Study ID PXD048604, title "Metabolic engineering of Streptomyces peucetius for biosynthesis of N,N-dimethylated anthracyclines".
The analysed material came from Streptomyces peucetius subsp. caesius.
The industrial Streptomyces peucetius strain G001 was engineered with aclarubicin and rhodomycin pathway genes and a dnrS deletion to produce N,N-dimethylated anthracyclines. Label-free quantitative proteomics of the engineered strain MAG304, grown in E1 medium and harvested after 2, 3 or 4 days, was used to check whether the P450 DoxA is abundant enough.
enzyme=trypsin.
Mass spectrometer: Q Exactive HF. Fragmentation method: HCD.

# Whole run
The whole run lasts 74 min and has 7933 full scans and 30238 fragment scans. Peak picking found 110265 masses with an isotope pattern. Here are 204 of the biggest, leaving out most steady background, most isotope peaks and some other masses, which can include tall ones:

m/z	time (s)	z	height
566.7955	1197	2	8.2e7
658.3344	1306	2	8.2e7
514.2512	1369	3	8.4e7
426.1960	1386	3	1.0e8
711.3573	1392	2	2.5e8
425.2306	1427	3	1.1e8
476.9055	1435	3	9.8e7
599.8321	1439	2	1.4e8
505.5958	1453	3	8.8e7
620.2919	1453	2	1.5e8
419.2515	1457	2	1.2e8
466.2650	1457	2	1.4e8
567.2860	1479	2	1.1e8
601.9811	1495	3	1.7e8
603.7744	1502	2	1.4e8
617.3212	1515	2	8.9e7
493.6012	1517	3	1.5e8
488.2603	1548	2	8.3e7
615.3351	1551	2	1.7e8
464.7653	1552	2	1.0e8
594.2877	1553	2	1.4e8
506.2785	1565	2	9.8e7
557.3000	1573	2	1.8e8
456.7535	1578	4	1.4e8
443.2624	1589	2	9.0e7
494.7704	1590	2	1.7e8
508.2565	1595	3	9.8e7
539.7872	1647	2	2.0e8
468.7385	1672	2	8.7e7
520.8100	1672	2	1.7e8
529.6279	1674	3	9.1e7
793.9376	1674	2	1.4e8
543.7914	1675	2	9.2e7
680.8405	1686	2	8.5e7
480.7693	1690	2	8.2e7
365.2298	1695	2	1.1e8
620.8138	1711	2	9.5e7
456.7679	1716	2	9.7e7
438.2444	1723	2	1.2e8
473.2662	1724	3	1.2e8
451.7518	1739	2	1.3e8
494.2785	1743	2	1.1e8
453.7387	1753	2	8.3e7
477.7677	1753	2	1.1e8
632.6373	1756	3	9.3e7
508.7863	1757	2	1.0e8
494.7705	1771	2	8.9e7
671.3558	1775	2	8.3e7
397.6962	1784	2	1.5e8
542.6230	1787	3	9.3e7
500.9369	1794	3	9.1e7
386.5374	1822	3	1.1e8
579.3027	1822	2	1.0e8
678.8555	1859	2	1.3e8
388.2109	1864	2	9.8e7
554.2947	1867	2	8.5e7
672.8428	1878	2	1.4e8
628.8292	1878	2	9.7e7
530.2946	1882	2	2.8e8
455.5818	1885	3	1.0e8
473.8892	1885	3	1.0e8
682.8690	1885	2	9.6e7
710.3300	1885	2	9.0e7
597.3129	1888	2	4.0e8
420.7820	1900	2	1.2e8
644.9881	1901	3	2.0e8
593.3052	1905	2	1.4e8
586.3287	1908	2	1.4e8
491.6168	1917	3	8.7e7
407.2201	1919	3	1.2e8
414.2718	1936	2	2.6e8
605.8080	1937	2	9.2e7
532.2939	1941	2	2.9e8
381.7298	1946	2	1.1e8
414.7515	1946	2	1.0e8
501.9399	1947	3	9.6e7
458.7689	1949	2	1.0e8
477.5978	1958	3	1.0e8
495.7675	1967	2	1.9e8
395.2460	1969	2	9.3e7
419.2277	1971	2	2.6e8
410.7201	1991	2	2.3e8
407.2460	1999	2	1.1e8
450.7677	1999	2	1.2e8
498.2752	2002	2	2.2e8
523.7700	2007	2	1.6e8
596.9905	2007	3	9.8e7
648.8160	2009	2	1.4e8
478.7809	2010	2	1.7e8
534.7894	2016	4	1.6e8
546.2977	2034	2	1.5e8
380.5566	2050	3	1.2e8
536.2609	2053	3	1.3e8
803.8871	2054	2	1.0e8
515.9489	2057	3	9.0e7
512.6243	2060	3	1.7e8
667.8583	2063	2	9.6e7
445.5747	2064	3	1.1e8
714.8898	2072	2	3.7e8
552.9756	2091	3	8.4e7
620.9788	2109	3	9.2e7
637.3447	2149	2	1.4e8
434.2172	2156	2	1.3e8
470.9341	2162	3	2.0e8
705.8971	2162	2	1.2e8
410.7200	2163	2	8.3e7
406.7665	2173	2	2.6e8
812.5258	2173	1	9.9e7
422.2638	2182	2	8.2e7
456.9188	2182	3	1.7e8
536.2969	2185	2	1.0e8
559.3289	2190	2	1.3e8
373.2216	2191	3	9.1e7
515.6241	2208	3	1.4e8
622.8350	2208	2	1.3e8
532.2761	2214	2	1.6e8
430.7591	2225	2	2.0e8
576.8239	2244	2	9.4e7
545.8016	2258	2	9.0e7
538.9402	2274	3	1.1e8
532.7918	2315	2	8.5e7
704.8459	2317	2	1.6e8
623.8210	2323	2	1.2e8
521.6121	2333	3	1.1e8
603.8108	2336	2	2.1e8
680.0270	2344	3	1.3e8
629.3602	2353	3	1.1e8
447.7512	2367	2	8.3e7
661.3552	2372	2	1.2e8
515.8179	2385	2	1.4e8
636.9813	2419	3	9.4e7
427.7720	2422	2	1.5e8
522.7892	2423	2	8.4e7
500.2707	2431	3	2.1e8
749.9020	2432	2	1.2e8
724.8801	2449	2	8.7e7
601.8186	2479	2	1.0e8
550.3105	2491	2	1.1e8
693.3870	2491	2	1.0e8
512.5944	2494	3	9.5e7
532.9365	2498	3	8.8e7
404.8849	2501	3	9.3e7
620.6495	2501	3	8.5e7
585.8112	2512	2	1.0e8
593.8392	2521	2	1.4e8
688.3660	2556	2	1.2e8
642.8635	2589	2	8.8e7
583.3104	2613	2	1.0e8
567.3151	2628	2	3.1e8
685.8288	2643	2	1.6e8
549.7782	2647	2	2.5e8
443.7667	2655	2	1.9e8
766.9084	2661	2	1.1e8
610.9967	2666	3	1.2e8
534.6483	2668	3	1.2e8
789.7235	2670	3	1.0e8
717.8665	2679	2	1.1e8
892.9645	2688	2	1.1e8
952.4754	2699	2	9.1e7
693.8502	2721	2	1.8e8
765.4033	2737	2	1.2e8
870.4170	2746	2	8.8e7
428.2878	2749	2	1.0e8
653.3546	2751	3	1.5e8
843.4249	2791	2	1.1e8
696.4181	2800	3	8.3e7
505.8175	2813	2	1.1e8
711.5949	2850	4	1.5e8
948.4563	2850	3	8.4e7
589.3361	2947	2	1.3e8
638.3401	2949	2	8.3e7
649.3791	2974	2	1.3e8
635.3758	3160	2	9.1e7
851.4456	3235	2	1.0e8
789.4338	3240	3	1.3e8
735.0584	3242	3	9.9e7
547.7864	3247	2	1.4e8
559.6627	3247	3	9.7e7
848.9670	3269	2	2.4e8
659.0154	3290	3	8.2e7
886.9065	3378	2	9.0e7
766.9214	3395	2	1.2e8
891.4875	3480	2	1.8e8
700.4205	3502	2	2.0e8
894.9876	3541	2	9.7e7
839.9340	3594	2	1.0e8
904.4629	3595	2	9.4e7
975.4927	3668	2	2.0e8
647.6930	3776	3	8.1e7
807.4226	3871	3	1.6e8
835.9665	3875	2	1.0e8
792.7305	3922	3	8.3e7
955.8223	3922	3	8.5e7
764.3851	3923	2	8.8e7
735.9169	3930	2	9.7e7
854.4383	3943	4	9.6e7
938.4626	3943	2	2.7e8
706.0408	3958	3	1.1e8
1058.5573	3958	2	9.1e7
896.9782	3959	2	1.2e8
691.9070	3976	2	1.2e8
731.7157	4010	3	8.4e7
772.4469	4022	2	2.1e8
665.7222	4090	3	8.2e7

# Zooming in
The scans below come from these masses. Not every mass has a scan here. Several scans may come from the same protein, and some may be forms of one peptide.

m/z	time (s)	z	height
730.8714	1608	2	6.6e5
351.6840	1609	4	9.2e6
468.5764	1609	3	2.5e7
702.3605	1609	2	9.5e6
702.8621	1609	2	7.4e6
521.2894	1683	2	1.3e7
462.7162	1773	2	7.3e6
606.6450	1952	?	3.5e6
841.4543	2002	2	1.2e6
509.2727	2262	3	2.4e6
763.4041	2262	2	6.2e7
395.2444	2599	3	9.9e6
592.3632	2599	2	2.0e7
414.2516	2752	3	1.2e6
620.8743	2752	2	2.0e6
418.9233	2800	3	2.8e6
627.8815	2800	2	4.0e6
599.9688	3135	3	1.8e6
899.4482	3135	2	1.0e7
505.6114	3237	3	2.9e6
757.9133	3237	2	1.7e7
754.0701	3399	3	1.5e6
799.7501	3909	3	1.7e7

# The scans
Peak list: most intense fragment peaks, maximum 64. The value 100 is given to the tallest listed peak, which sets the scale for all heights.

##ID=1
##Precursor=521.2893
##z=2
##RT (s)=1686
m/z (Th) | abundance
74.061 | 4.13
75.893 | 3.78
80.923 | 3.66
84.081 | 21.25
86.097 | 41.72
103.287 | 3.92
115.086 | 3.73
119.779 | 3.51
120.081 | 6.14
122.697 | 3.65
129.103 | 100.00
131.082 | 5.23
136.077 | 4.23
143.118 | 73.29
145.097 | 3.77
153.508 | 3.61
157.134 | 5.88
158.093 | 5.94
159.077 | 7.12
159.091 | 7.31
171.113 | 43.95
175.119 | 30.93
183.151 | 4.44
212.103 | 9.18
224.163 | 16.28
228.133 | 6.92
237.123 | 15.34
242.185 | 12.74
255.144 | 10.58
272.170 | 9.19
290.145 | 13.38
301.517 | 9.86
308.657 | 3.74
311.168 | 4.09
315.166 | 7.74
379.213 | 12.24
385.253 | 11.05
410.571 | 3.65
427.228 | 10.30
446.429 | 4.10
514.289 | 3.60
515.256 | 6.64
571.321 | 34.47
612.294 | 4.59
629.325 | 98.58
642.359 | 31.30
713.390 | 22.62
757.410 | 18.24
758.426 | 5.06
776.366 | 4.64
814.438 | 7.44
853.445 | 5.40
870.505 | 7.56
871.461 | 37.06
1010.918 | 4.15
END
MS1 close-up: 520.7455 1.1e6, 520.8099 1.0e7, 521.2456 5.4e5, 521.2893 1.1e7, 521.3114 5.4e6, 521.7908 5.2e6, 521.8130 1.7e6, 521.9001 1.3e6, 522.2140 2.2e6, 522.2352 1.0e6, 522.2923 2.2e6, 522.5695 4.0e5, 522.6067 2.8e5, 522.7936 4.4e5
Candidates:
  AVGTAAGELPR, 99%
Labelled peaks: 74.061 (imm T) | 86.097 (imm L/I) | 131.082 (internal-GT-28) | 143.118 (a2) | 158.093 (y1-17) | 159.077 (internal-GT) | 171.113 (b2) | 175.119 (y1) | 228.133 (b3) | 255.144 (y2-17) | 272.170 (y2) | 311.168 (b4-18) | 385.253 (y3) | 427.228 (y9-18^2+) | 514.289 (y4) | 571.321 (y5) | 642.359 (y6) | 713.390 (y7) | 814.438 (y8) | 853.445 (y9-18) | 871.461 (y9)

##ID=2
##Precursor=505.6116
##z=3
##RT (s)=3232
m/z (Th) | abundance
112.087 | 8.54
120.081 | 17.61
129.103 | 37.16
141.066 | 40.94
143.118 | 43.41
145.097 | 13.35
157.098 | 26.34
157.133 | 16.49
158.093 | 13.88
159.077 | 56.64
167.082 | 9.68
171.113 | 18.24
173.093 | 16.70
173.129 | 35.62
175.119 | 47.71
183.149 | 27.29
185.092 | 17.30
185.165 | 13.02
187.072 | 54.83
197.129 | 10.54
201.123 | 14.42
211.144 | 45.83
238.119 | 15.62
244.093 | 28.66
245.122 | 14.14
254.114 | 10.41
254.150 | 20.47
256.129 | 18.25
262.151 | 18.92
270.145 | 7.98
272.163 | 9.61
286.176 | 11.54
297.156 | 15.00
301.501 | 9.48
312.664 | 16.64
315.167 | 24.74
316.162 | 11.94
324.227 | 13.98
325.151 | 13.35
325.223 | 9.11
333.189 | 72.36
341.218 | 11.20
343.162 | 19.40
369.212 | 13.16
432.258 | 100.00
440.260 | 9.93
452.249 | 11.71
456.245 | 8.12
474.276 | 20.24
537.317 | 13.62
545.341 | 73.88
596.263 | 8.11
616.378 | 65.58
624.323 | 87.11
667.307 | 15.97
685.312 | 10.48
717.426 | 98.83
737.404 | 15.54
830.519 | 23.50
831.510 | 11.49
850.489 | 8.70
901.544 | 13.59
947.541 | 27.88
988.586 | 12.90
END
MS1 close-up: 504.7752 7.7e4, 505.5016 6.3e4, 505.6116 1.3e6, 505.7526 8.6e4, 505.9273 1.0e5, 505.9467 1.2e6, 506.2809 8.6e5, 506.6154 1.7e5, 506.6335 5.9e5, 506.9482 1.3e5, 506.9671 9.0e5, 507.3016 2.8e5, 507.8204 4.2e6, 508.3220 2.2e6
Candidates:
  GEGVSPSAITALVASR, 99%
Source protein: Phosphomannomutase/phosphoglucomutase (OGH68_13780, A0ABY6I626)
Labelled peaks: 112.087 (imm R-17) | 129.103 (internal-GV-28) | 143.118 (internal-VA-28) | 145.097 (internal-TA-28) | 157.098 (internal-GV) | 158.093 (y1-17) | 159.077 (a2) | 167.082 (internal-SP-18) | 171.113 (internal-VA) | 173.093 (internal-TA) | 175.119 (y1) | 185.092 (internal-SP) | 187.072 (b2) | 238.119 (internal-PSA-18) | 244.093 (b3) | 245.122 (y2-17) | 254.150 (internal-SAI-18) | 256.129 (internal-PSA) | 262.151 (y2) | 272.163 (internal-SAI) | 286.176 (internal-AIT) | 315.167 (a4) | 316.162 (y3-17) | 325.151 (b4-18) | 333.189 (y3) | 343.162 (b4) | 369.212 (internal-PSAI) | 432.258 (y4) | 545.341 (y5) | 596.263 (b7-18) | 616.378 (y6) | 667.307 (b8-18) | 685.312 (b8) | 717.426 (y7) | 901.544 (y9) | 988.586 (y10)

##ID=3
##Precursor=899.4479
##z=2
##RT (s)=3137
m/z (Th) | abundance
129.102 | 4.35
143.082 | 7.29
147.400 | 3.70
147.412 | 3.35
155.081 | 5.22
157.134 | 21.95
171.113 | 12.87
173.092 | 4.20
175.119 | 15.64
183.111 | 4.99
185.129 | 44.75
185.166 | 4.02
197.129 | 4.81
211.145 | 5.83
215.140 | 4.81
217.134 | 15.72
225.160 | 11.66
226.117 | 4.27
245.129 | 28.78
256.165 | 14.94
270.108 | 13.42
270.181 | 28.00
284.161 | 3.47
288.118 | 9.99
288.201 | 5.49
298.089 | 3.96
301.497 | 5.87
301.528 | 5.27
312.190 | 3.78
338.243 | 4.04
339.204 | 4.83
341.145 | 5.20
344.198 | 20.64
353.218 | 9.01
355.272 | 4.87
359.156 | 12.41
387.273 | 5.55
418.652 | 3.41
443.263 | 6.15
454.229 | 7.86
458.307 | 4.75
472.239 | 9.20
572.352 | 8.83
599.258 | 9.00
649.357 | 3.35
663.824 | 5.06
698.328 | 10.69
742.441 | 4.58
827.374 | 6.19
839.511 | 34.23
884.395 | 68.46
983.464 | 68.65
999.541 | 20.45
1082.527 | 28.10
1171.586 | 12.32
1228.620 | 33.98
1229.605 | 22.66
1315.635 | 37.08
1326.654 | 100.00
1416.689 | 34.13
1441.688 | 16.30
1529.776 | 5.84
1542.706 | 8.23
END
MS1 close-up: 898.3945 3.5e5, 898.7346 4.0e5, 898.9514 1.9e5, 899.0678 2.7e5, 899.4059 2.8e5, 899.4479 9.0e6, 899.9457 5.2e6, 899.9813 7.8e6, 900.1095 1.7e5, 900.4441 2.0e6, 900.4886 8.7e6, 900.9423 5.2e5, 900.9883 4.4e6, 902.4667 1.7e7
Candidates:
  IAATDPFVVGEVC[+57.0215]TYR, 99%
Labelled peaks: 143.082 (internal-AA) | 155.081 (internal-AT-18) | 157.134 (a2) | 173.092 (internal-AT) | 175.119 (y1) | 185.129 (b2) | 217.134 (internal-PF-28) | 245.129 (internal-PF) | 256.165 (b3) | 270.108 (internal-ATD-18) | 288.118 (internal-ATD) | 339.204 (b4-18) | 344.198 (internal-PFV) | 359.156 (internal-AATD) | 443.263 (internal-PFVV) | 454.229 (b5-18) | 472.239 (b5) | 599.258 (y4) | 663.824 (y11^2+) | 698.328 (y5) | 827.374 (y6) | 884.395 (y7) | 983.464 (y8) | 1082.527 (y9) | 1229.605 (y10) | 1326.654 (y11) | 1441.688 (y12) | 1542.706 (y13)
Probable second peptide in the scan: IGVLTSGGDC[+57.0215]PGLNAVIR [z=2] - 171.113 (b2) | 270.181 (b3) | 288.201 (y2) | 387.273 (y3) | 458.307 (y4) | 572.352 (y5) | 839.511 (y8) | 999.541 (y9) | 1171.586 (y11) | 1315.635 (y13) | 1416.689 (y14) | 1529.776 (y15)

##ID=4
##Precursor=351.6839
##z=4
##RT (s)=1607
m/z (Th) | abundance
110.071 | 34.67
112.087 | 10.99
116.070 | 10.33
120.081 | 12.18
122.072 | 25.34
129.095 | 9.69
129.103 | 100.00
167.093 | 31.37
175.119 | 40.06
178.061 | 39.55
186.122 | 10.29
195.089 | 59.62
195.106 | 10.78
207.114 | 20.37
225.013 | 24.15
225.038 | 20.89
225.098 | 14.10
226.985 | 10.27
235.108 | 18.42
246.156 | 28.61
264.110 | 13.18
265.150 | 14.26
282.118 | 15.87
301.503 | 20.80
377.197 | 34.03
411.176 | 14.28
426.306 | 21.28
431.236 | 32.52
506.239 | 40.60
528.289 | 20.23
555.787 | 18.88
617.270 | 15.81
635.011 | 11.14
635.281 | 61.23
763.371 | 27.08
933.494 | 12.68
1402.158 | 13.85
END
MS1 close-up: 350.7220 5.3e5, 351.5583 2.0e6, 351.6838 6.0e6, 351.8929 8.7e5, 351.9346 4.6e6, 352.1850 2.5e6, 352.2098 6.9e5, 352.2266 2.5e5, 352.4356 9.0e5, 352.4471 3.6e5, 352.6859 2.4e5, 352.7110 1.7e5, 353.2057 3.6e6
Candidates:
  VGHSFIKEEMAR, 99%
Source protein: Phosphomannomutase/phosphoglucomutase (OGH68_13780, A0ABY6I626)
Labelled peaks: 110.071 (imm H) | 112.087 (imm R-17) | 120.081 (imm F) | 129.103 (a2) | 167.093 (internal-GH-28) | 175.119 (y1) | 195.089 (internal-GH) | 207.114 (internal-SF-28) | 225.098 (internal-HS) | 235.108 (internal-SF) | 246.156 (y2) | 264.110 (internal-GHS-18) | 282.118 (internal-GHS) | 377.197 (y3) | 506.239 (y4) | 555.787 (y9^2+) | 617.270 (y5-18) | 635.281 (y5) | 763.371 (y6)

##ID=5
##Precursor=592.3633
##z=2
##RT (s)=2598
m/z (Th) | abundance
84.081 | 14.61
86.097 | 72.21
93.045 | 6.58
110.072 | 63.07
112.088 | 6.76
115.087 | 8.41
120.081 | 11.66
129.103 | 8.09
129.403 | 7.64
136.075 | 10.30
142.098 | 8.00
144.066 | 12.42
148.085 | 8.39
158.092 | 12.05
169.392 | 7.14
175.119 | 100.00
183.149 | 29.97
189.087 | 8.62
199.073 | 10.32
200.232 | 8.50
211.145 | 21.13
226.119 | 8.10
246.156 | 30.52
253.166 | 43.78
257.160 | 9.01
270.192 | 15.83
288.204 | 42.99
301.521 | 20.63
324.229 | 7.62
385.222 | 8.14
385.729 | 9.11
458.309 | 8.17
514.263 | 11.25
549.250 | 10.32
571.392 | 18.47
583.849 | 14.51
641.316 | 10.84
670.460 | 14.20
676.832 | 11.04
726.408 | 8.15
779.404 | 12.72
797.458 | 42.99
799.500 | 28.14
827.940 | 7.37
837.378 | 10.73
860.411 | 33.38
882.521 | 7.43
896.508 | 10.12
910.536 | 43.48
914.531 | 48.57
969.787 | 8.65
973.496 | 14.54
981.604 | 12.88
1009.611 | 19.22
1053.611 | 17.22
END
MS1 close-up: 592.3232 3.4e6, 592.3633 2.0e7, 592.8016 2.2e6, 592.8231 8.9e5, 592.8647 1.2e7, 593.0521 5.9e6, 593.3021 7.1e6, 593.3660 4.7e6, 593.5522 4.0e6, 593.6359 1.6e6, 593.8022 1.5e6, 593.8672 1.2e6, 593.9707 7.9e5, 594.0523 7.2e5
Candidates:
  IRDEVLALVR, 99%
Source protein: Phosphomannomutase/phosphoglucomutase (OGH68_13780, A0ABY6I626)
Labelled peaks: 86.097 (imm L/I) | 112.088 (imm R-17) | 158.092 (y1-17) | 175.119 (y1) | 253.166 (b2-17) | 257.160 (y2-17) | 270.192 (b2) | 385.222 (b3) | 458.309 (y4) | 514.263 (b4) | 571.392 (y5) | 583.849 (p-17^2+) | 670.460 (y6) | 726.408 (b6) | 797.458 (b7) | 799.500 (y7) | 910.536 (b8) | 914.531 (y8) | 981.604 (a9) | 1009.611 (b9) | 1053.611 (y9-17)

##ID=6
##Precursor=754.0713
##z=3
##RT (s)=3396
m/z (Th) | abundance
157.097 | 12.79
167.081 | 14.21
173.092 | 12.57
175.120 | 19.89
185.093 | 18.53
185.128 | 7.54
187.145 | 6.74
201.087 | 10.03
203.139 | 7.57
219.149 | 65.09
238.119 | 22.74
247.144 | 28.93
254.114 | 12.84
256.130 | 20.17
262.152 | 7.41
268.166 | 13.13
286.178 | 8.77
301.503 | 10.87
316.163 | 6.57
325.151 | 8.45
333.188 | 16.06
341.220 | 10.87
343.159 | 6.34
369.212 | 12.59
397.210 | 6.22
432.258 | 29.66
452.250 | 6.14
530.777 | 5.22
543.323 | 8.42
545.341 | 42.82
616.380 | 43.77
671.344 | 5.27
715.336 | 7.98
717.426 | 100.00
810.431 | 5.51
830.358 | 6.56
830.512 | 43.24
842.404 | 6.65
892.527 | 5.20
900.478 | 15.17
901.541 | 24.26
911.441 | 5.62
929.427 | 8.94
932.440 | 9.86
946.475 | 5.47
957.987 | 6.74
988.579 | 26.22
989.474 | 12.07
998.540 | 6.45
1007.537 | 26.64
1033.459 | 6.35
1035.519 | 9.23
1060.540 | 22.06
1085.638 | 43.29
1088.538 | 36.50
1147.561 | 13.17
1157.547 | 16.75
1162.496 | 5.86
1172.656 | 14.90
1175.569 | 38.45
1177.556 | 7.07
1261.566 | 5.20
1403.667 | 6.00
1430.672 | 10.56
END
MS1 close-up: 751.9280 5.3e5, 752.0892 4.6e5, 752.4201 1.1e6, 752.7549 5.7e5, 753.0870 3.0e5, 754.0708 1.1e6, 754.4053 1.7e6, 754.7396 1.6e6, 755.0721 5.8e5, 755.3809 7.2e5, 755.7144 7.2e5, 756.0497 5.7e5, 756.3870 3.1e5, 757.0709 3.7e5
Against scan 2, the neutral mass is about 745.38 Da heavier. Shared peaks include that scan's y2, y3, y4, y5, y6, y7, y9 and y10. Shifted by that mass: scan 2's b2 to 932.440 (b8 here), b3 to 989.474 (b9 here), b4 to 1088.538 (b10 here), b8 to 1430.672 (b14 here).
Candidates:
  FVVDERGEGVSPSAITALVASR, 99%
Source protein: Phosphomannomutase/phosphoglucomutase (OGH68_13780, A0ABY6I626)
Labelled peaks: 157.097 (internal-GV) | 167.081 (internal-SP-18) | 173.092 (internal-TA) | 175.120 (y1) | 185.093 (internal-SP) | 185.128 (internal-AI) | 219.149 (a2) | 238.119 (internal-PSA-18) | 247.144 (b2) | 256.130 (internal-PSA) | 262.152 (y2) | 268.166 (internal-AIT-18) | 286.178 (internal-AIT) | 316.163 (y3-17) | 333.188 (y3) | 343.159 (internal-GEGV) | 369.212 (internal-PSAI) | 432.258 (y4) | 543.323 (y11^2+) | 545.341 (y5) | 616.380 (y6) | 717.426 (y7) | 830.512 (y8) | 900.478 (y18^2+) | 901.541 (y9) | 932.440 (b8) | 957.987 (y19^2+) | 988.579 (y10) | 989.474 (b9) | 998.540 (y20-18^2+) | 1007.537 (y20^2+) | 1060.540 (a10) | 1085.638 (y11) | 1088.538 (b10) | 1157.547 (b11-18) | 1172.656 (y12) | 1175.569 (b11) | 1430.672 (b14)

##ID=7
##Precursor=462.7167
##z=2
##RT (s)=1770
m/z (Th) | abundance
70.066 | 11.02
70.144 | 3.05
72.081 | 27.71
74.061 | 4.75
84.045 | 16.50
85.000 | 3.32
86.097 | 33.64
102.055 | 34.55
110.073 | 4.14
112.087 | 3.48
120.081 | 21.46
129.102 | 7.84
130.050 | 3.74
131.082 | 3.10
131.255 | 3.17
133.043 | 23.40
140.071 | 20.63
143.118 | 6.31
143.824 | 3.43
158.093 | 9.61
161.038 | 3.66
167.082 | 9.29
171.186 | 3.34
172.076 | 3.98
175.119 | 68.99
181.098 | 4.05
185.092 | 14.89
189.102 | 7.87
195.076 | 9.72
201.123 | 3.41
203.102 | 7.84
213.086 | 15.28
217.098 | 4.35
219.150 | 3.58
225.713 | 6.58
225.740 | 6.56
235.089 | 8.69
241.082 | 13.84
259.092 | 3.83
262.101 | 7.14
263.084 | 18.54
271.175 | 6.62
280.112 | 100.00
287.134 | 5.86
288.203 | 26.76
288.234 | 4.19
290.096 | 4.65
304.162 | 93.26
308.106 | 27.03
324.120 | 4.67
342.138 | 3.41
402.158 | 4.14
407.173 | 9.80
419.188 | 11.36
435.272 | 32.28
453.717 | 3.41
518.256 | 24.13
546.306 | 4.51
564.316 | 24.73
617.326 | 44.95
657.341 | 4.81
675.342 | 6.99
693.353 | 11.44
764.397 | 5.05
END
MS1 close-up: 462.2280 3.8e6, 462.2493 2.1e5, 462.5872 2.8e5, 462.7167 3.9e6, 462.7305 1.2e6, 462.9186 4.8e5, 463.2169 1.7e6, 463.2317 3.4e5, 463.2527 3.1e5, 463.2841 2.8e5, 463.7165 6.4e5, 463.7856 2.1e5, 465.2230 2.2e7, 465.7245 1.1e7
Candidates:
  C[+57.0215]FVVDER, 99%
Source protein: Phosphomannomutase/phosphoglucomutase (OGH68_13780, A0ABY6I626)
Labelled peaks: 72.081 (imm V) | 84.045 (imm E-18) | 102.055 (imm E) | 112.087 (imm R-17) | 120.081 (imm F) | 133.043 (a1) | 158.093 (y1-17) | 175.119 (y1) | 280.112 (a2) | 287.134 (y2-17) | 290.096 (b2-18) | 304.162 (y2) | 308.106 (b2) | 402.158 (y3-17) | 407.173 (b3) | 419.188 (y3) | 518.256 (y4) | 617.326 (y5) | 764.397 (y6)

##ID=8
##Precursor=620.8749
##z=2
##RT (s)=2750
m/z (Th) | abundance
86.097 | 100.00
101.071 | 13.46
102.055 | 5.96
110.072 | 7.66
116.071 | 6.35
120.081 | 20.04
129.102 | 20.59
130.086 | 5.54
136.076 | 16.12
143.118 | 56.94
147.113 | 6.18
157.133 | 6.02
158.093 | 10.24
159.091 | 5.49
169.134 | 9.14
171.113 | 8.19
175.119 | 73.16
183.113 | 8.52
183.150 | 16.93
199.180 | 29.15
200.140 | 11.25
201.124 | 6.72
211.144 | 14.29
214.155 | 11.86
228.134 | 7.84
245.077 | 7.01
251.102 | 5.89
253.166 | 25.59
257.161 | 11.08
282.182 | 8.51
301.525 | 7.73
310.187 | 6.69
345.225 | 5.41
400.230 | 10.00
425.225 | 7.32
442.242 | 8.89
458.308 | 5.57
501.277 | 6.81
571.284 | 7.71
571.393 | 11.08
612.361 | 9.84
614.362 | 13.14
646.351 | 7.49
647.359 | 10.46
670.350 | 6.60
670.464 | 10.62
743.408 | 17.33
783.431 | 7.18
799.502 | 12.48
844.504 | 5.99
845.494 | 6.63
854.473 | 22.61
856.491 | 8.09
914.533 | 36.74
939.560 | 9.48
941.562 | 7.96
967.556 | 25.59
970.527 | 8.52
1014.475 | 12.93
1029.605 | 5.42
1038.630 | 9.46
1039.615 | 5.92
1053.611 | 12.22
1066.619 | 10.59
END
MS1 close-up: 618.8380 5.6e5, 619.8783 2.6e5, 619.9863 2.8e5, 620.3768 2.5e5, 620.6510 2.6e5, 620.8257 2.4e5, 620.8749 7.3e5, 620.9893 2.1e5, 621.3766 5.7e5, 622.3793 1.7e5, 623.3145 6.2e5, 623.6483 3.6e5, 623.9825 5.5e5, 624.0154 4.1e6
Compared with scan 5, this peptide measures about 57.02 Da heavier. Shared peaks include scan 5's y1, y4, y5, y6, y7 and y8. Moved by the same mass: scan 5's b3 to 442.242, b4 to 571.284, b6 to 783.431, b7 to 854.473, b8 to 967.556.
Candidates:
  [+57.0215]-IRDEVLALVR, 85%
Source protein: Phosphomannomutase/phosphoglucomutase (OGH68_13780, A0ABY6I626)
Labelled peaks: 86.097 (imm L/I) | 102.055 (imm E) | 143.118 (a1) | 158.093 (y1-17) | 171.113 (b1) | 175.119 (y1) | 245.077 (internal-DE) | 257.161 (y2-17) | 310.187 (b2-17) | 442.242 (b3) | 458.308 (y4) | 571.284 (b4) | 571.393 (y5) | 612.361 (p-17^2+) | 670.350 (b5) | 670.464 (y6) | 783.431 (b6) | 799.502 (y7) | 854.473 (b7) | 914.533 (y8) | 939.560 (a8) | 967.556 (b8) | 1038.630 (a9) | 1053.611 (y9-17) | 1066.619 (b9)

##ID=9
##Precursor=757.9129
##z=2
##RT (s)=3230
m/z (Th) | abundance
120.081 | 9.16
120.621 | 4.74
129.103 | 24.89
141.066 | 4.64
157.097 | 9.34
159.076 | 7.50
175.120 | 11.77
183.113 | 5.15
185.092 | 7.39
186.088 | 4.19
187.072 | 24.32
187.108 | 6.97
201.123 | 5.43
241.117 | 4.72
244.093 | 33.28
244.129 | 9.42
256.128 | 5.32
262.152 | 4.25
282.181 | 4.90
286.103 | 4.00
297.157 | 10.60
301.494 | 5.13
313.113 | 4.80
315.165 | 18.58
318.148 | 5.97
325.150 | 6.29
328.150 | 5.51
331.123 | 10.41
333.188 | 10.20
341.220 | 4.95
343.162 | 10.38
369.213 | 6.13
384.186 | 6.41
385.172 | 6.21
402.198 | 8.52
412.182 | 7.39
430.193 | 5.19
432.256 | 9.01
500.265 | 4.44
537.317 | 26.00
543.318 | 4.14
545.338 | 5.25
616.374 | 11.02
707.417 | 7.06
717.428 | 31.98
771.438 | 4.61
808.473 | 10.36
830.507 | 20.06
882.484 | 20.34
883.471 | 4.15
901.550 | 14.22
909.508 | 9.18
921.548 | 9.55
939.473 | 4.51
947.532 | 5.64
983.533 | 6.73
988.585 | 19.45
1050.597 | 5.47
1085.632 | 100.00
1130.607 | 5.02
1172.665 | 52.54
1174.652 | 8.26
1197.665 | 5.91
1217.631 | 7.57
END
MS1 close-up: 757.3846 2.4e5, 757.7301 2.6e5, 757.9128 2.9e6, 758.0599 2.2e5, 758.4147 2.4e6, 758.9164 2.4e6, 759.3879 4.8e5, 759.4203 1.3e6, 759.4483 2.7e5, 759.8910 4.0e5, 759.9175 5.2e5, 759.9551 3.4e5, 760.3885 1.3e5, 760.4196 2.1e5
Same neutral mass as scan 2, in a different charge state and at about the same time. The peaks in common include that scan's y2, y3, y4, y5, y6, y7, y9 and y10.
Candidates:
  GEGVSPSAITALVASR, 99%
Source protein: Phosphomannomutase/phosphoglucomutase (OGH68_13780, A0ABY6I626)
Labelled peaks: 129.103 (internal-GV-28) | 157.097 (internal-GV) | 159.076 (a2) | 175.120 (y1) | 185.092 (internal-SP) | 187.072 (b2) | 187.108 (internal-VS) | 244.093 (b3) | 244.129 (internal-GVS) | 256.128 (internal-PSA) | 262.152 (y2) | 315.165 (a4) | 325.150 (b4-18) | 333.188 (y3) | 343.162 (b4) | 369.213 (internal-PSAI) | 402.198 (a5) | 412.182 (b5-18) | 430.193 (b5) | 432.256 (y4) | 543.318 (y11^2+) | 545.338 (y5) | 616.374 (y6) | 717.428 (y7) | 830.507 (y8) | 901.550 (y9) | 988.585 (y10) | 1085.632 (y11) | 1172.665 (y12)

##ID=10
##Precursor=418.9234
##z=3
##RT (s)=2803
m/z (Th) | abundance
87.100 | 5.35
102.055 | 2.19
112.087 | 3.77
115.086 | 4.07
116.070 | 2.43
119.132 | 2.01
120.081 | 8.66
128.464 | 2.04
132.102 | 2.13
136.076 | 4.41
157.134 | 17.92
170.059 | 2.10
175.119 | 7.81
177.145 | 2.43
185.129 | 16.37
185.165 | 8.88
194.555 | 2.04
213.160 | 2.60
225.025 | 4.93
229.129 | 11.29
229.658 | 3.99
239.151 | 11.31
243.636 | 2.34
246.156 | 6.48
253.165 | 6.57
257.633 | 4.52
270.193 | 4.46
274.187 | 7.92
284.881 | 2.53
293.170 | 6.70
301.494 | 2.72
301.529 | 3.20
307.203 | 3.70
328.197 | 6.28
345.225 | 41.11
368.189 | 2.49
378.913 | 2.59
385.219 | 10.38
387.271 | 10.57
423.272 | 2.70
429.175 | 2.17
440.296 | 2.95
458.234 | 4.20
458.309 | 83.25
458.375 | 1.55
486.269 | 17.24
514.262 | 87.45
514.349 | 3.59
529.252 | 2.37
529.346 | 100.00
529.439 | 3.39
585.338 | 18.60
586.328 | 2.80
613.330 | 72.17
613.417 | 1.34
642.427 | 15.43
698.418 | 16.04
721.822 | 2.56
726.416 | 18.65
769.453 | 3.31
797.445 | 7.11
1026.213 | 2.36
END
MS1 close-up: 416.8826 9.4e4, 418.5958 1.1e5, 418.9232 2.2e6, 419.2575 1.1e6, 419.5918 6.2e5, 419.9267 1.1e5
Relative to scan 5, the neutral mass is about 71.04 Da heavier. Shared peaks include scan 5's b2, b3, b4, b6 and b7. Shifted by that mass: that scan's y1 to 246.156 (y2 here), y4 to 529.346 (y5 here), y5 to 642.427 (y6 here).
Candidates:
  IRDEVLALVRA, 99%
Source protein: Phosphomannomutase/phosphoglucomutase (OGH68_13780, A0ABY6I626)
Labelled peaks: 102.055 (imm E) | 112.087 (imm R-17) | 157.134 (internal-LA-28) | 185.129 (internal-LA) | 185.165 (internal-VL-28) | 213.160 (internal-VL) | 229.129 (y2-17) | 229.658 (y4^2+) | 246.156 (y2) | 253.165 (b2-17) | 257.633 (b4^2+) | 270.193 (b2) | 328.197 (y3-17) | 345.225 (y3) | 368.189 (b3-17) | 385.219 (b3) | 440.296 (y4-18) | 458.309 (y4) | 486.269 (a4) | 514.262 (b4) | 529.346 (y5) | 585.338 (a5) | 613.330 (b5) | 642.427 (y6) | 698.418 (a6) | 726.416 (b6) | 769.453 (a7) | 797.445 (b7)

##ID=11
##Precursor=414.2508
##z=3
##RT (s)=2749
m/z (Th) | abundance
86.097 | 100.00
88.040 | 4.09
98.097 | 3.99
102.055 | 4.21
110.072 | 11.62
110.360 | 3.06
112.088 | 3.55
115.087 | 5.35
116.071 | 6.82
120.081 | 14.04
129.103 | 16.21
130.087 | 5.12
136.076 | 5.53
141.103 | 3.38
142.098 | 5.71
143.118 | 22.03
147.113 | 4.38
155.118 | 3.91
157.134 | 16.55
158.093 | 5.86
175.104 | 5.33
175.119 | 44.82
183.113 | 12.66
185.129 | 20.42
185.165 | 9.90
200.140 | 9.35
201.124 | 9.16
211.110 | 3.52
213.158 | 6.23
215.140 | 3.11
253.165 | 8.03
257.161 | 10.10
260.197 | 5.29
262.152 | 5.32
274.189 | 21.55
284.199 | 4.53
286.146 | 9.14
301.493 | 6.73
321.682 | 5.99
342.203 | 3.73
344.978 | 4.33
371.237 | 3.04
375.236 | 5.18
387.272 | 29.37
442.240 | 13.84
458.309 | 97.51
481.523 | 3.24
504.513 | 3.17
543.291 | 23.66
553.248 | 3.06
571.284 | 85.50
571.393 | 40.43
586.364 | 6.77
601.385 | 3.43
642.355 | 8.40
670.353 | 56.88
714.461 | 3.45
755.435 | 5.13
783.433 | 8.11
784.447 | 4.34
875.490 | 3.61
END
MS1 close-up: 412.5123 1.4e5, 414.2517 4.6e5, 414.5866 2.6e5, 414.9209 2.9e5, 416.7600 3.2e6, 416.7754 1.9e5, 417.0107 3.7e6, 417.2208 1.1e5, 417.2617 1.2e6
The same neutral mass as scan 8, at another charge and at about the same time. Shared peaks include scan 8's b3, b4, b5, b6, y1, y4 and y5.
Candidates:
  [+57.0215]-IRDEVLALVR, 55%
  IRD[+57.0215]EVLALVR, 15%
Localization is not certain.
Source protein: Phosphomannomutase/phosphoglucomutase (OGH68_13780, A0ABY6I626), if the peptide is right
Labelled peaks for the leading candidate: 86.097 (imm L/I) | 88.040 (imm D) | 102.055 (imm E) | 112.088 (imm R-17) | 143.118 (a1) | 157.134 (internal-LA-28) | 158.093 (y1-17) | 175.119 (y1) | 185.129 (internal-LA) | 185.165 (internal-VL-28) | 213.158 (internal-VL) | 257.161 (y2-17) | 274.189 (y2) | 284.199 (internal-VLA) | 286.146 (b4^2+) | 342.203 (internal-EVL) | 387.272 (y3) | 442.240 (b3) | 458.309 (y4) | 543.291 (a4) | 571.284 (b4) | 571.393 (y5) | 642.355 (a5) | 670.353 (b5) | 783.433 (b6)

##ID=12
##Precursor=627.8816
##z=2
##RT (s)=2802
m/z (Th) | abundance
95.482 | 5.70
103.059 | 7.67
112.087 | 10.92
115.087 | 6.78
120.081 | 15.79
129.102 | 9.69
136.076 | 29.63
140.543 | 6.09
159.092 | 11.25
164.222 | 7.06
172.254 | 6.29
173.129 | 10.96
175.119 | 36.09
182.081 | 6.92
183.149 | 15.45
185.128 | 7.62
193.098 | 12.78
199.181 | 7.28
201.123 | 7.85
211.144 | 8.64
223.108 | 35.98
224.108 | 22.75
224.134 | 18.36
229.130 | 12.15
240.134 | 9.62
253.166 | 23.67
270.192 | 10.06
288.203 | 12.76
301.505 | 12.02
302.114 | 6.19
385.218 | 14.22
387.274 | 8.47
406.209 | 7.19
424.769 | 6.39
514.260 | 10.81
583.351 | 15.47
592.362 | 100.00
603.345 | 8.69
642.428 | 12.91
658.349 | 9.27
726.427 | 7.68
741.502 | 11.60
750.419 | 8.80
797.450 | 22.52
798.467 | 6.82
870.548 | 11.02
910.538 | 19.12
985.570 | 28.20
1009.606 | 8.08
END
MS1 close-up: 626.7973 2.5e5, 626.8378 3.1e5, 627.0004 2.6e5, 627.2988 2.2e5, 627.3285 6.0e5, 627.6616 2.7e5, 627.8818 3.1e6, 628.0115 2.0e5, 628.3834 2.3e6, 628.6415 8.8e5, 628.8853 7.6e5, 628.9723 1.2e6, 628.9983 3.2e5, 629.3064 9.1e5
Same neutral mass as scan 10, in a different charge state and at about the same time. Shared peaks include that scan's b2, b3, b4, b6, b7 and y6.
Candidates:
  IRDEVLALVRA, 99%
Source protein: Phosphomannomutase/phosphoglucomutase (OGH68_13780, A0ABY6I626)
Labelled peaks: 112.087 (imm R-17) | 229.130 (y2-17) | 253.166 (b2-17) | 270.192 (b2) | 385.218 (b3) | 514.260 (b4) | 583.351 (b10^2+) | 642.428 (y6) | 726.427 (b6) | 741.502 (y7) | 797.450 (b7) | 870.548 (y8) | 910.538 (b8) | 985.570 (y9) | 1009.606 (b9)

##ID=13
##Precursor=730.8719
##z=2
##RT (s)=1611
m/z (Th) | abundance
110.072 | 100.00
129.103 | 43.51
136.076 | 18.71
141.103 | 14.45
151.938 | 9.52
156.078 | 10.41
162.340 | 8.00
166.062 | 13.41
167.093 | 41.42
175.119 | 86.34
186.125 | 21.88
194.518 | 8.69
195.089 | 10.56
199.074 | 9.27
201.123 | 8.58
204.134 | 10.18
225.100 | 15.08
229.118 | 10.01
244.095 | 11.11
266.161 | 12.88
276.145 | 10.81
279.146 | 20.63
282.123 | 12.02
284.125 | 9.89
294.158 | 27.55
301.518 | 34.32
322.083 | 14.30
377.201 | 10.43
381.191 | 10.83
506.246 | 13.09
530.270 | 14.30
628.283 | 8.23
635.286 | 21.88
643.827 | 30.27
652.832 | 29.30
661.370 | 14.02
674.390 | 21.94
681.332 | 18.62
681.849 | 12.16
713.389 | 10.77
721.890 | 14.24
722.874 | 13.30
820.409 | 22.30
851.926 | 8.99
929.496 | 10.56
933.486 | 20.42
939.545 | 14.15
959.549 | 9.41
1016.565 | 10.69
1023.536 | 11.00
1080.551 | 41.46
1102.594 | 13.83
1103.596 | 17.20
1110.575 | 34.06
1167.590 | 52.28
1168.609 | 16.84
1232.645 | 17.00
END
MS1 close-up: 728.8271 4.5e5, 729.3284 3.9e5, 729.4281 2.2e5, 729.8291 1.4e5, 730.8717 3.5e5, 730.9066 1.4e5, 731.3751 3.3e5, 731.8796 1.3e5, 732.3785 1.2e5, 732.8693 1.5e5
Compared with scan 4, this peptide measures about 57.02 Da heavier. Recurring here: that scan's y1, y3, y4 and y5. Shifted by that mass: that scan's y6 to 820.409.
Candidates:
  VGHSFIK[+57.0215]EEMAR, 75%
Source protein: Phosphomannomutase/phosphoglucomutase (OGH68_13780, A0ABY6I626), if the peptide is right
Labelled peaks: 110.072 (imm H) | 129.103 (a2) | 167.093 (internal-GH-28) | 175.119 (y1) | 195.089 (internal-GH) | 225.100 (internal-HS) | 266.161 (a3) | 276.145 (b3-18) | 282.123 (internal-GHS) | 294.158 (b3) | 377.201 (y3) | 381.191 (b4) | 506.246 (y4) | 635.286 (y5) | 643.827 (y10-18^2+) | 652.832 (y10^2+) | 681.332 (y11^2+) | 820.409 (y6) | 933.486 (y7) | 1080.551 (y8) | 1167.590 (y9)

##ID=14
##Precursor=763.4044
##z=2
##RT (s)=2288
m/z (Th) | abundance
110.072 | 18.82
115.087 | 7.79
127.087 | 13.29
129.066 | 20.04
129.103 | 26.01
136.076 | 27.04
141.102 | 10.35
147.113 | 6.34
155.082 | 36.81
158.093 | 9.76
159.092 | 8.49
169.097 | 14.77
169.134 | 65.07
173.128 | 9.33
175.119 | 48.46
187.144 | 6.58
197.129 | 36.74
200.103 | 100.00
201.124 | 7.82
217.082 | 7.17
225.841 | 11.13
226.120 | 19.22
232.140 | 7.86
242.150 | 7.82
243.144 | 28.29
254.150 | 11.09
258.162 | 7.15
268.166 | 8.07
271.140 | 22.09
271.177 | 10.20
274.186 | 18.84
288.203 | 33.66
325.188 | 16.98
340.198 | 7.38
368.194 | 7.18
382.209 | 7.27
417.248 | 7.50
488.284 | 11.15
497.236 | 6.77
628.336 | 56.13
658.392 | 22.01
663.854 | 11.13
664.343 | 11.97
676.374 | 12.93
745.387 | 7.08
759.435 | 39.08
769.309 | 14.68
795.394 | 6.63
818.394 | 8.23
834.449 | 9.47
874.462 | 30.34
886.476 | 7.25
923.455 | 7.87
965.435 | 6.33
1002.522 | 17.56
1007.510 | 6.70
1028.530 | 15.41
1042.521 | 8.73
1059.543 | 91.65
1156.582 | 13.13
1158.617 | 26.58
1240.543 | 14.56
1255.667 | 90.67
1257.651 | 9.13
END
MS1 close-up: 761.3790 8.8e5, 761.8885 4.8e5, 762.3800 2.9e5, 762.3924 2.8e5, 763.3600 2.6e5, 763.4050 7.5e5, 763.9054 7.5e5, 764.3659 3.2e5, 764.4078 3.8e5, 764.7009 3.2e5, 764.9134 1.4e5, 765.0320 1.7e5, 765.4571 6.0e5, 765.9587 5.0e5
Candidates:
  AGAAPVGQDTGLAEIR, 99%
Source protein: Phosphomannomutase/phosphoglucomutase (OGH68_13780, A0ABY6I626)
Labelled peaks: 129.066 (b2) | 141.102 (internal-AP-28) | 158.093 (y1-17) | 169.097 (internal-AP) | 169.134 (internal-PV-28) | 175.119 (y1) | 197.129 (internal-PV) | 200.103 (b3) | 217.082 (internal-DT) | 242.150 (internal-GLA) | 243.144 (a4) | 254.150 (internal-PVG) | 268.166 (internal-APV) | 271.140 (b4) | 271.177 (y2-17) | 288.203 (y2) | 325.188 (internal-APVG) | 340.198 (a5) | 368.194 (b5) | 382.209 (internal-PVGQ) | 417.248 (y3) | 488.284 (y4) | 497.236 (internal-PVGQD) | 628.336 (y12^2+) | 658.392 (y6) | 663.854 (y13^2+) | 759.435 (y7) | 874.462 (y8) | 1002.522 (y9) | 1042.521 (y10-17) | 1059.543 (y10) | 1158.617 (y11) | 1255.667 (y12)
Probable second peptide in the scan: EGDGSGDQLYIQGHASPGIYAR [z=3] - 676.374 (y6) | 834.449 (y8) | 1028.530 (y10) | 1156.582 (y11)

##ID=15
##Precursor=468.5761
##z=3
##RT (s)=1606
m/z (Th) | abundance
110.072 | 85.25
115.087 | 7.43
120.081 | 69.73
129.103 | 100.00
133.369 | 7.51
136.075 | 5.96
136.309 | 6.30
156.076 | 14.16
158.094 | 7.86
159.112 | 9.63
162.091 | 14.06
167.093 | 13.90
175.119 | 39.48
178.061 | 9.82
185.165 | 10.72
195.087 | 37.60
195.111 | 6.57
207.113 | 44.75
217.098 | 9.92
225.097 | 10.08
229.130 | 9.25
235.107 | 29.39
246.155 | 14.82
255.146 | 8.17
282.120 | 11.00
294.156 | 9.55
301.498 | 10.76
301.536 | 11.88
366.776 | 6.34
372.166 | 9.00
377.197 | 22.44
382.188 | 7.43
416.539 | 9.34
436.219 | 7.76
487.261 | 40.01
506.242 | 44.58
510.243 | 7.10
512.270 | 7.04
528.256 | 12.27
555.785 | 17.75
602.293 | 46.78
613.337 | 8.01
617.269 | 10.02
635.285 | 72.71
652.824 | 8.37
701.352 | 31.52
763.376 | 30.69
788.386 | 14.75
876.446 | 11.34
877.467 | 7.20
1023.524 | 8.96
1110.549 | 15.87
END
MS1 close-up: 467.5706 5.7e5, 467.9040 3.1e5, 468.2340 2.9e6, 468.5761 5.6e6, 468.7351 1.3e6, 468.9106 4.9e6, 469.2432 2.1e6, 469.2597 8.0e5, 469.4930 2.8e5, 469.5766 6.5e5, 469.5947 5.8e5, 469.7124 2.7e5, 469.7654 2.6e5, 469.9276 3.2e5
The same neutral mass as scan 4, in a different charge state and at about the same time. Shared peaks include that scan's y1, y2, y3, y4, y5, y6 and y9^2+.
Candidates:
  VGHSFIKEEMAR, 99%
Source protein: Phosphomannomutase/phosphoglucomutase (OGH68_13780, A0ABY6I626)
Labelled peaks: 110.072 (imm H) | 120.081 (imm F) | 129.103 (a2) | 158.094 (y1-17) | 167.093 (internal-GH-28) | 175.119 (y1) | 195.087 (internal-GH) | 207.113 (internal-SF-28) | 217.098 (internal-SF-18) | 225.097 (internal-HS) | 229.130 (y2-17) | 235.107 (internal-SF) | 246.155 (y2) | 282.120 (internal-GHS) | 294.156 (b3) | 372.166 (internal-HSF) | 377.197 (y3) | 382.188 (y6^2+) | 506.242 (y4) | 510.243 (b5-18) | 512.270 (y8^2+) | 528.256 (b5) | 555.785 (y9^2+) | 617.269 (y5-18) | 635.285 (y5) | 652.824 (y11^2+) | 763.376 (y6) | 876.446 (y7) | 1023.524 (y8) | 1110.549 (y9)

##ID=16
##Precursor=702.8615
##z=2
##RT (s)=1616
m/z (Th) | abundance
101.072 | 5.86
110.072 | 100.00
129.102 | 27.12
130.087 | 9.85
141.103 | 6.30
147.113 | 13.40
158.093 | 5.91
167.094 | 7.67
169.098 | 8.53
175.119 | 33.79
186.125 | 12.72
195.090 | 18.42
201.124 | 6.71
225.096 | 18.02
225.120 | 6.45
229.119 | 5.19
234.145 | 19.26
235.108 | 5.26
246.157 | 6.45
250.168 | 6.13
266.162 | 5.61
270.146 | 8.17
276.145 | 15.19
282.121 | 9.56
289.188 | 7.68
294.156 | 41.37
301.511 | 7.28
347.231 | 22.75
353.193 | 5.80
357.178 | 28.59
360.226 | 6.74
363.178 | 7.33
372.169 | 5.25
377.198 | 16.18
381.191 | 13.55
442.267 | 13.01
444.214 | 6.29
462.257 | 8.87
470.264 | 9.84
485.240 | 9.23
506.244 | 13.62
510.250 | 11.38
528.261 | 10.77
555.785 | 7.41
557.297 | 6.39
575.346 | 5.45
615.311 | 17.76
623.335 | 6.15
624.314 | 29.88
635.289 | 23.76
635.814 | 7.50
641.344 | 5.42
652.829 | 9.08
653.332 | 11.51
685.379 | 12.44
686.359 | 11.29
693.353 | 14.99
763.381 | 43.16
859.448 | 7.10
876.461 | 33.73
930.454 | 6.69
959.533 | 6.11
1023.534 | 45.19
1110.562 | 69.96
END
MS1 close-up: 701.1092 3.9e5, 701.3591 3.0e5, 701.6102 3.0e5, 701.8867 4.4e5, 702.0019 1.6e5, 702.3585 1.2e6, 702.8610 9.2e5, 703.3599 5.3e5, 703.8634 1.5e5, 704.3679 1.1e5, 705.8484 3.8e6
Candidates:
  VGHSFIKEEMAR picked at isotope +1, 99%
Source protein: Phosphomannomutase/phosphoglucomutase (OGH68_13780, A0ABY6I626)
Labelled peaks: 110.072 (imm H) | 129.102 (a2) | 158.093 (y1-17) | 167.094 (internal-GH-28) | 175.119 (y1) | 195.090 (internal-GH) | 235.108 (internal-SF) | 246.157 (y2) | 266.162 (a3) | 276.145 (b3-18) | 282.121 (internal-GHS) | 294.156 (b3) | 353.193 (a4) | 363.178 (b4-18) | 372.169 (internal-HSF) | 377.198 (y3) | 381.191 (b4) | 506.244 (y4) | 510.250 (b5-18) | 528.261 (b5) | 555.785 (y9^2+) | 615.311 (b11^2+) | 623.335 (b6-18) | 624.314 (y10^2+) | 635.289 (y5) | 641.344 (b6) | 652.829 (y11^2+) | 653.332 (y11^2+ iso1) | 693.353 (p-18^2+) | 763.381 (y6) | 859.448 (y7-17) | 876.461 (y7) | 1023.534 (y8) | 1110.562 (y9)

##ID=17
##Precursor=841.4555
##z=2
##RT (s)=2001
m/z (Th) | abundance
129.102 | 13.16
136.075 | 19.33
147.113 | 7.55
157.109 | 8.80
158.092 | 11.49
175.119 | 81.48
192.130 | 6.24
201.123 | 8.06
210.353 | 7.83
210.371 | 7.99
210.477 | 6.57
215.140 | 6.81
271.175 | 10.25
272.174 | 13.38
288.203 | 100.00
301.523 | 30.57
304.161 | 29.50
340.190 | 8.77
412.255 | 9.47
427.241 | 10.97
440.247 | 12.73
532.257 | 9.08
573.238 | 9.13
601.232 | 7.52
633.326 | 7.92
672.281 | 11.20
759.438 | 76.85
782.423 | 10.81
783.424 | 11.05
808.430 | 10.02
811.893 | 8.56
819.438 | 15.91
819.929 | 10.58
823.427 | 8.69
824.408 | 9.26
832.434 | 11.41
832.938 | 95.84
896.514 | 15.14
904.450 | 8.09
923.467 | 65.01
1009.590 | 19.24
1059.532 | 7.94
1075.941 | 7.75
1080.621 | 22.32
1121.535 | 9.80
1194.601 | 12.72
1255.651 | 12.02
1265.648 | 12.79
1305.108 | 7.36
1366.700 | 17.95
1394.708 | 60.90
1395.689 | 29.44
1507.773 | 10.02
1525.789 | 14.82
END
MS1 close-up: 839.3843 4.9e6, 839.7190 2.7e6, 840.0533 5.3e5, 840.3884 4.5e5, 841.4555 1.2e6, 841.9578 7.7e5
Compared with scan 14, the neutral mass is about 156.10 Da heavier. Shared peaks include that scan's y1, y2, y7, y10 and y12. Moved by the same mass: scan 14's b4 to 427.241 (b5 here).
Candidates:
  RAGAAPVGQDTGLAEIR, 99%
Source protein: Phosphomannomutase/phosphoglucomutase (OGH68_13780, A0ABY6I626)
Labelled peaks: 157.109 (y1-18) | 158.092 (y1-17) | 175.119 (y1) | 271.175 (y2-17) | 288.203 (y2) | 427.241 (b5) | 532.257 (b12-18^2+) | 633.326 (b14^2+) | 759.438 (y7) | 808.430 (b9) | 832.434 (p-18^2+) | 832.938 (p-17^2+) | 923.467 (b10) | 1059.532 (y10) | 1194.601 (b13) | 1255.651 (y12) | 1265.648 (b14) | 1366.700 (a15) | 1394.708 (b15) | 1507.773 (b16) | 1525.789 (y16)

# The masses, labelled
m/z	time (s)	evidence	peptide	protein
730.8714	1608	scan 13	VGHSFIK[+57.0215]EEMAR (uncertain)	Phosphomannomutase/phosphoglucomutase (A0ABY6I626), if the peptide is right
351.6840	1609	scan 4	VGHSFIKEEMAR	Phosphomannomutase/phosphoglucomutase (A0ABY6I626)
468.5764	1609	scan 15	VGHSFIKEEMAR	Phosphomannomutase/phosphoglucomutase (A0ABY6I626)
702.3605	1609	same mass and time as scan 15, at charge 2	VGHSFIKEEMAR	Phosphomannomutase/phosphoglucomutase (A0ABY6I626)
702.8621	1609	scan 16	VGHSFIKEEMAR picked at isotope +1	Phosphomannomutase/phosphoglucomutase (A0ABY6I626)
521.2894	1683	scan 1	AVGTAAGELPR	-
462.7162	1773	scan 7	C[+57.0215]FVVDER	Phosphomannomutase/phosphoglucomutase (A0ABY6I626)
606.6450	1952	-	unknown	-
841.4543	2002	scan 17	RAGAAPVGQDTGLAEIR	Phosphomannomutase/phosphoglucomutase (A0ABY6I626)
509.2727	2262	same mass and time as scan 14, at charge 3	AGAAPVGQDTGLAEIR	Phosphomannomutase/phosphoglucomutase (A0ABY6I626)
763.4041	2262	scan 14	AGAAPVGQDTGLAEIR	Phosphomannomutase/phosphoglucomutase (A0ABY6I626)
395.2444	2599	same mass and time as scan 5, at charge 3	IRDEVLALVR	Phosphomannomutase/phosphoglucomutase (A0ABY6I626)
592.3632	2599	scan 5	IRDEVLALVR	Phosphomannomutase/phosphoglucomutase (A0ABY6I626)
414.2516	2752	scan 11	[+57.0215]-IRDEVLALVR (uncertain)	Phosphomannomutase/phosphoglucomutase (A0ABY6I626), if the peptide is right
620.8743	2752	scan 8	[+57.0215]-IRDEVLALVR	Phosphomannomutase/phosphoglucomutase (A0ABY6I626)
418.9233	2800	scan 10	IRDEVLALVRA	Phosphomannomutase/phosphoglucomutase (A0ABY6I626)
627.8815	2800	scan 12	IRDEVLALVRA	Phosphomannomutase/phosphoglucomutase (A0ABY6I626)
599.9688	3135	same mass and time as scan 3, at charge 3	IAATDPFVVGEVC[+57.0215]TYR	-
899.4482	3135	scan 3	IAATDPFVVGEVC[+57.0215]TYR	-
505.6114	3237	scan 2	GEGVSPSAITALVASR	Phosphomannomutase/phosphoglucomutase (A0ABY6I626)
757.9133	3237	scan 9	GEGVSPSAITALVASR	Phosphomannomutase/phosphoglucomutase (A0ABY6I626)
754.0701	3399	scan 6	FVVDERGEGVSPSAITALVASR	Phosphomannomutase/phosphoglucomutase (A0ABY6I626)
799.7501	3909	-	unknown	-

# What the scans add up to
- Scans 2, 4, 5, 6, 7, 8, 9, 10, 12, 14, 15, 16 and 17: 8 peptides of Phosphomannomutase/phosphoglucomutase (OGH68_13780, A0ABY6I626). These scans cover residues 112-128, 249-271, 307-318 and 443-453 of its 453 residues. Scans 11 and 13 may belong here too.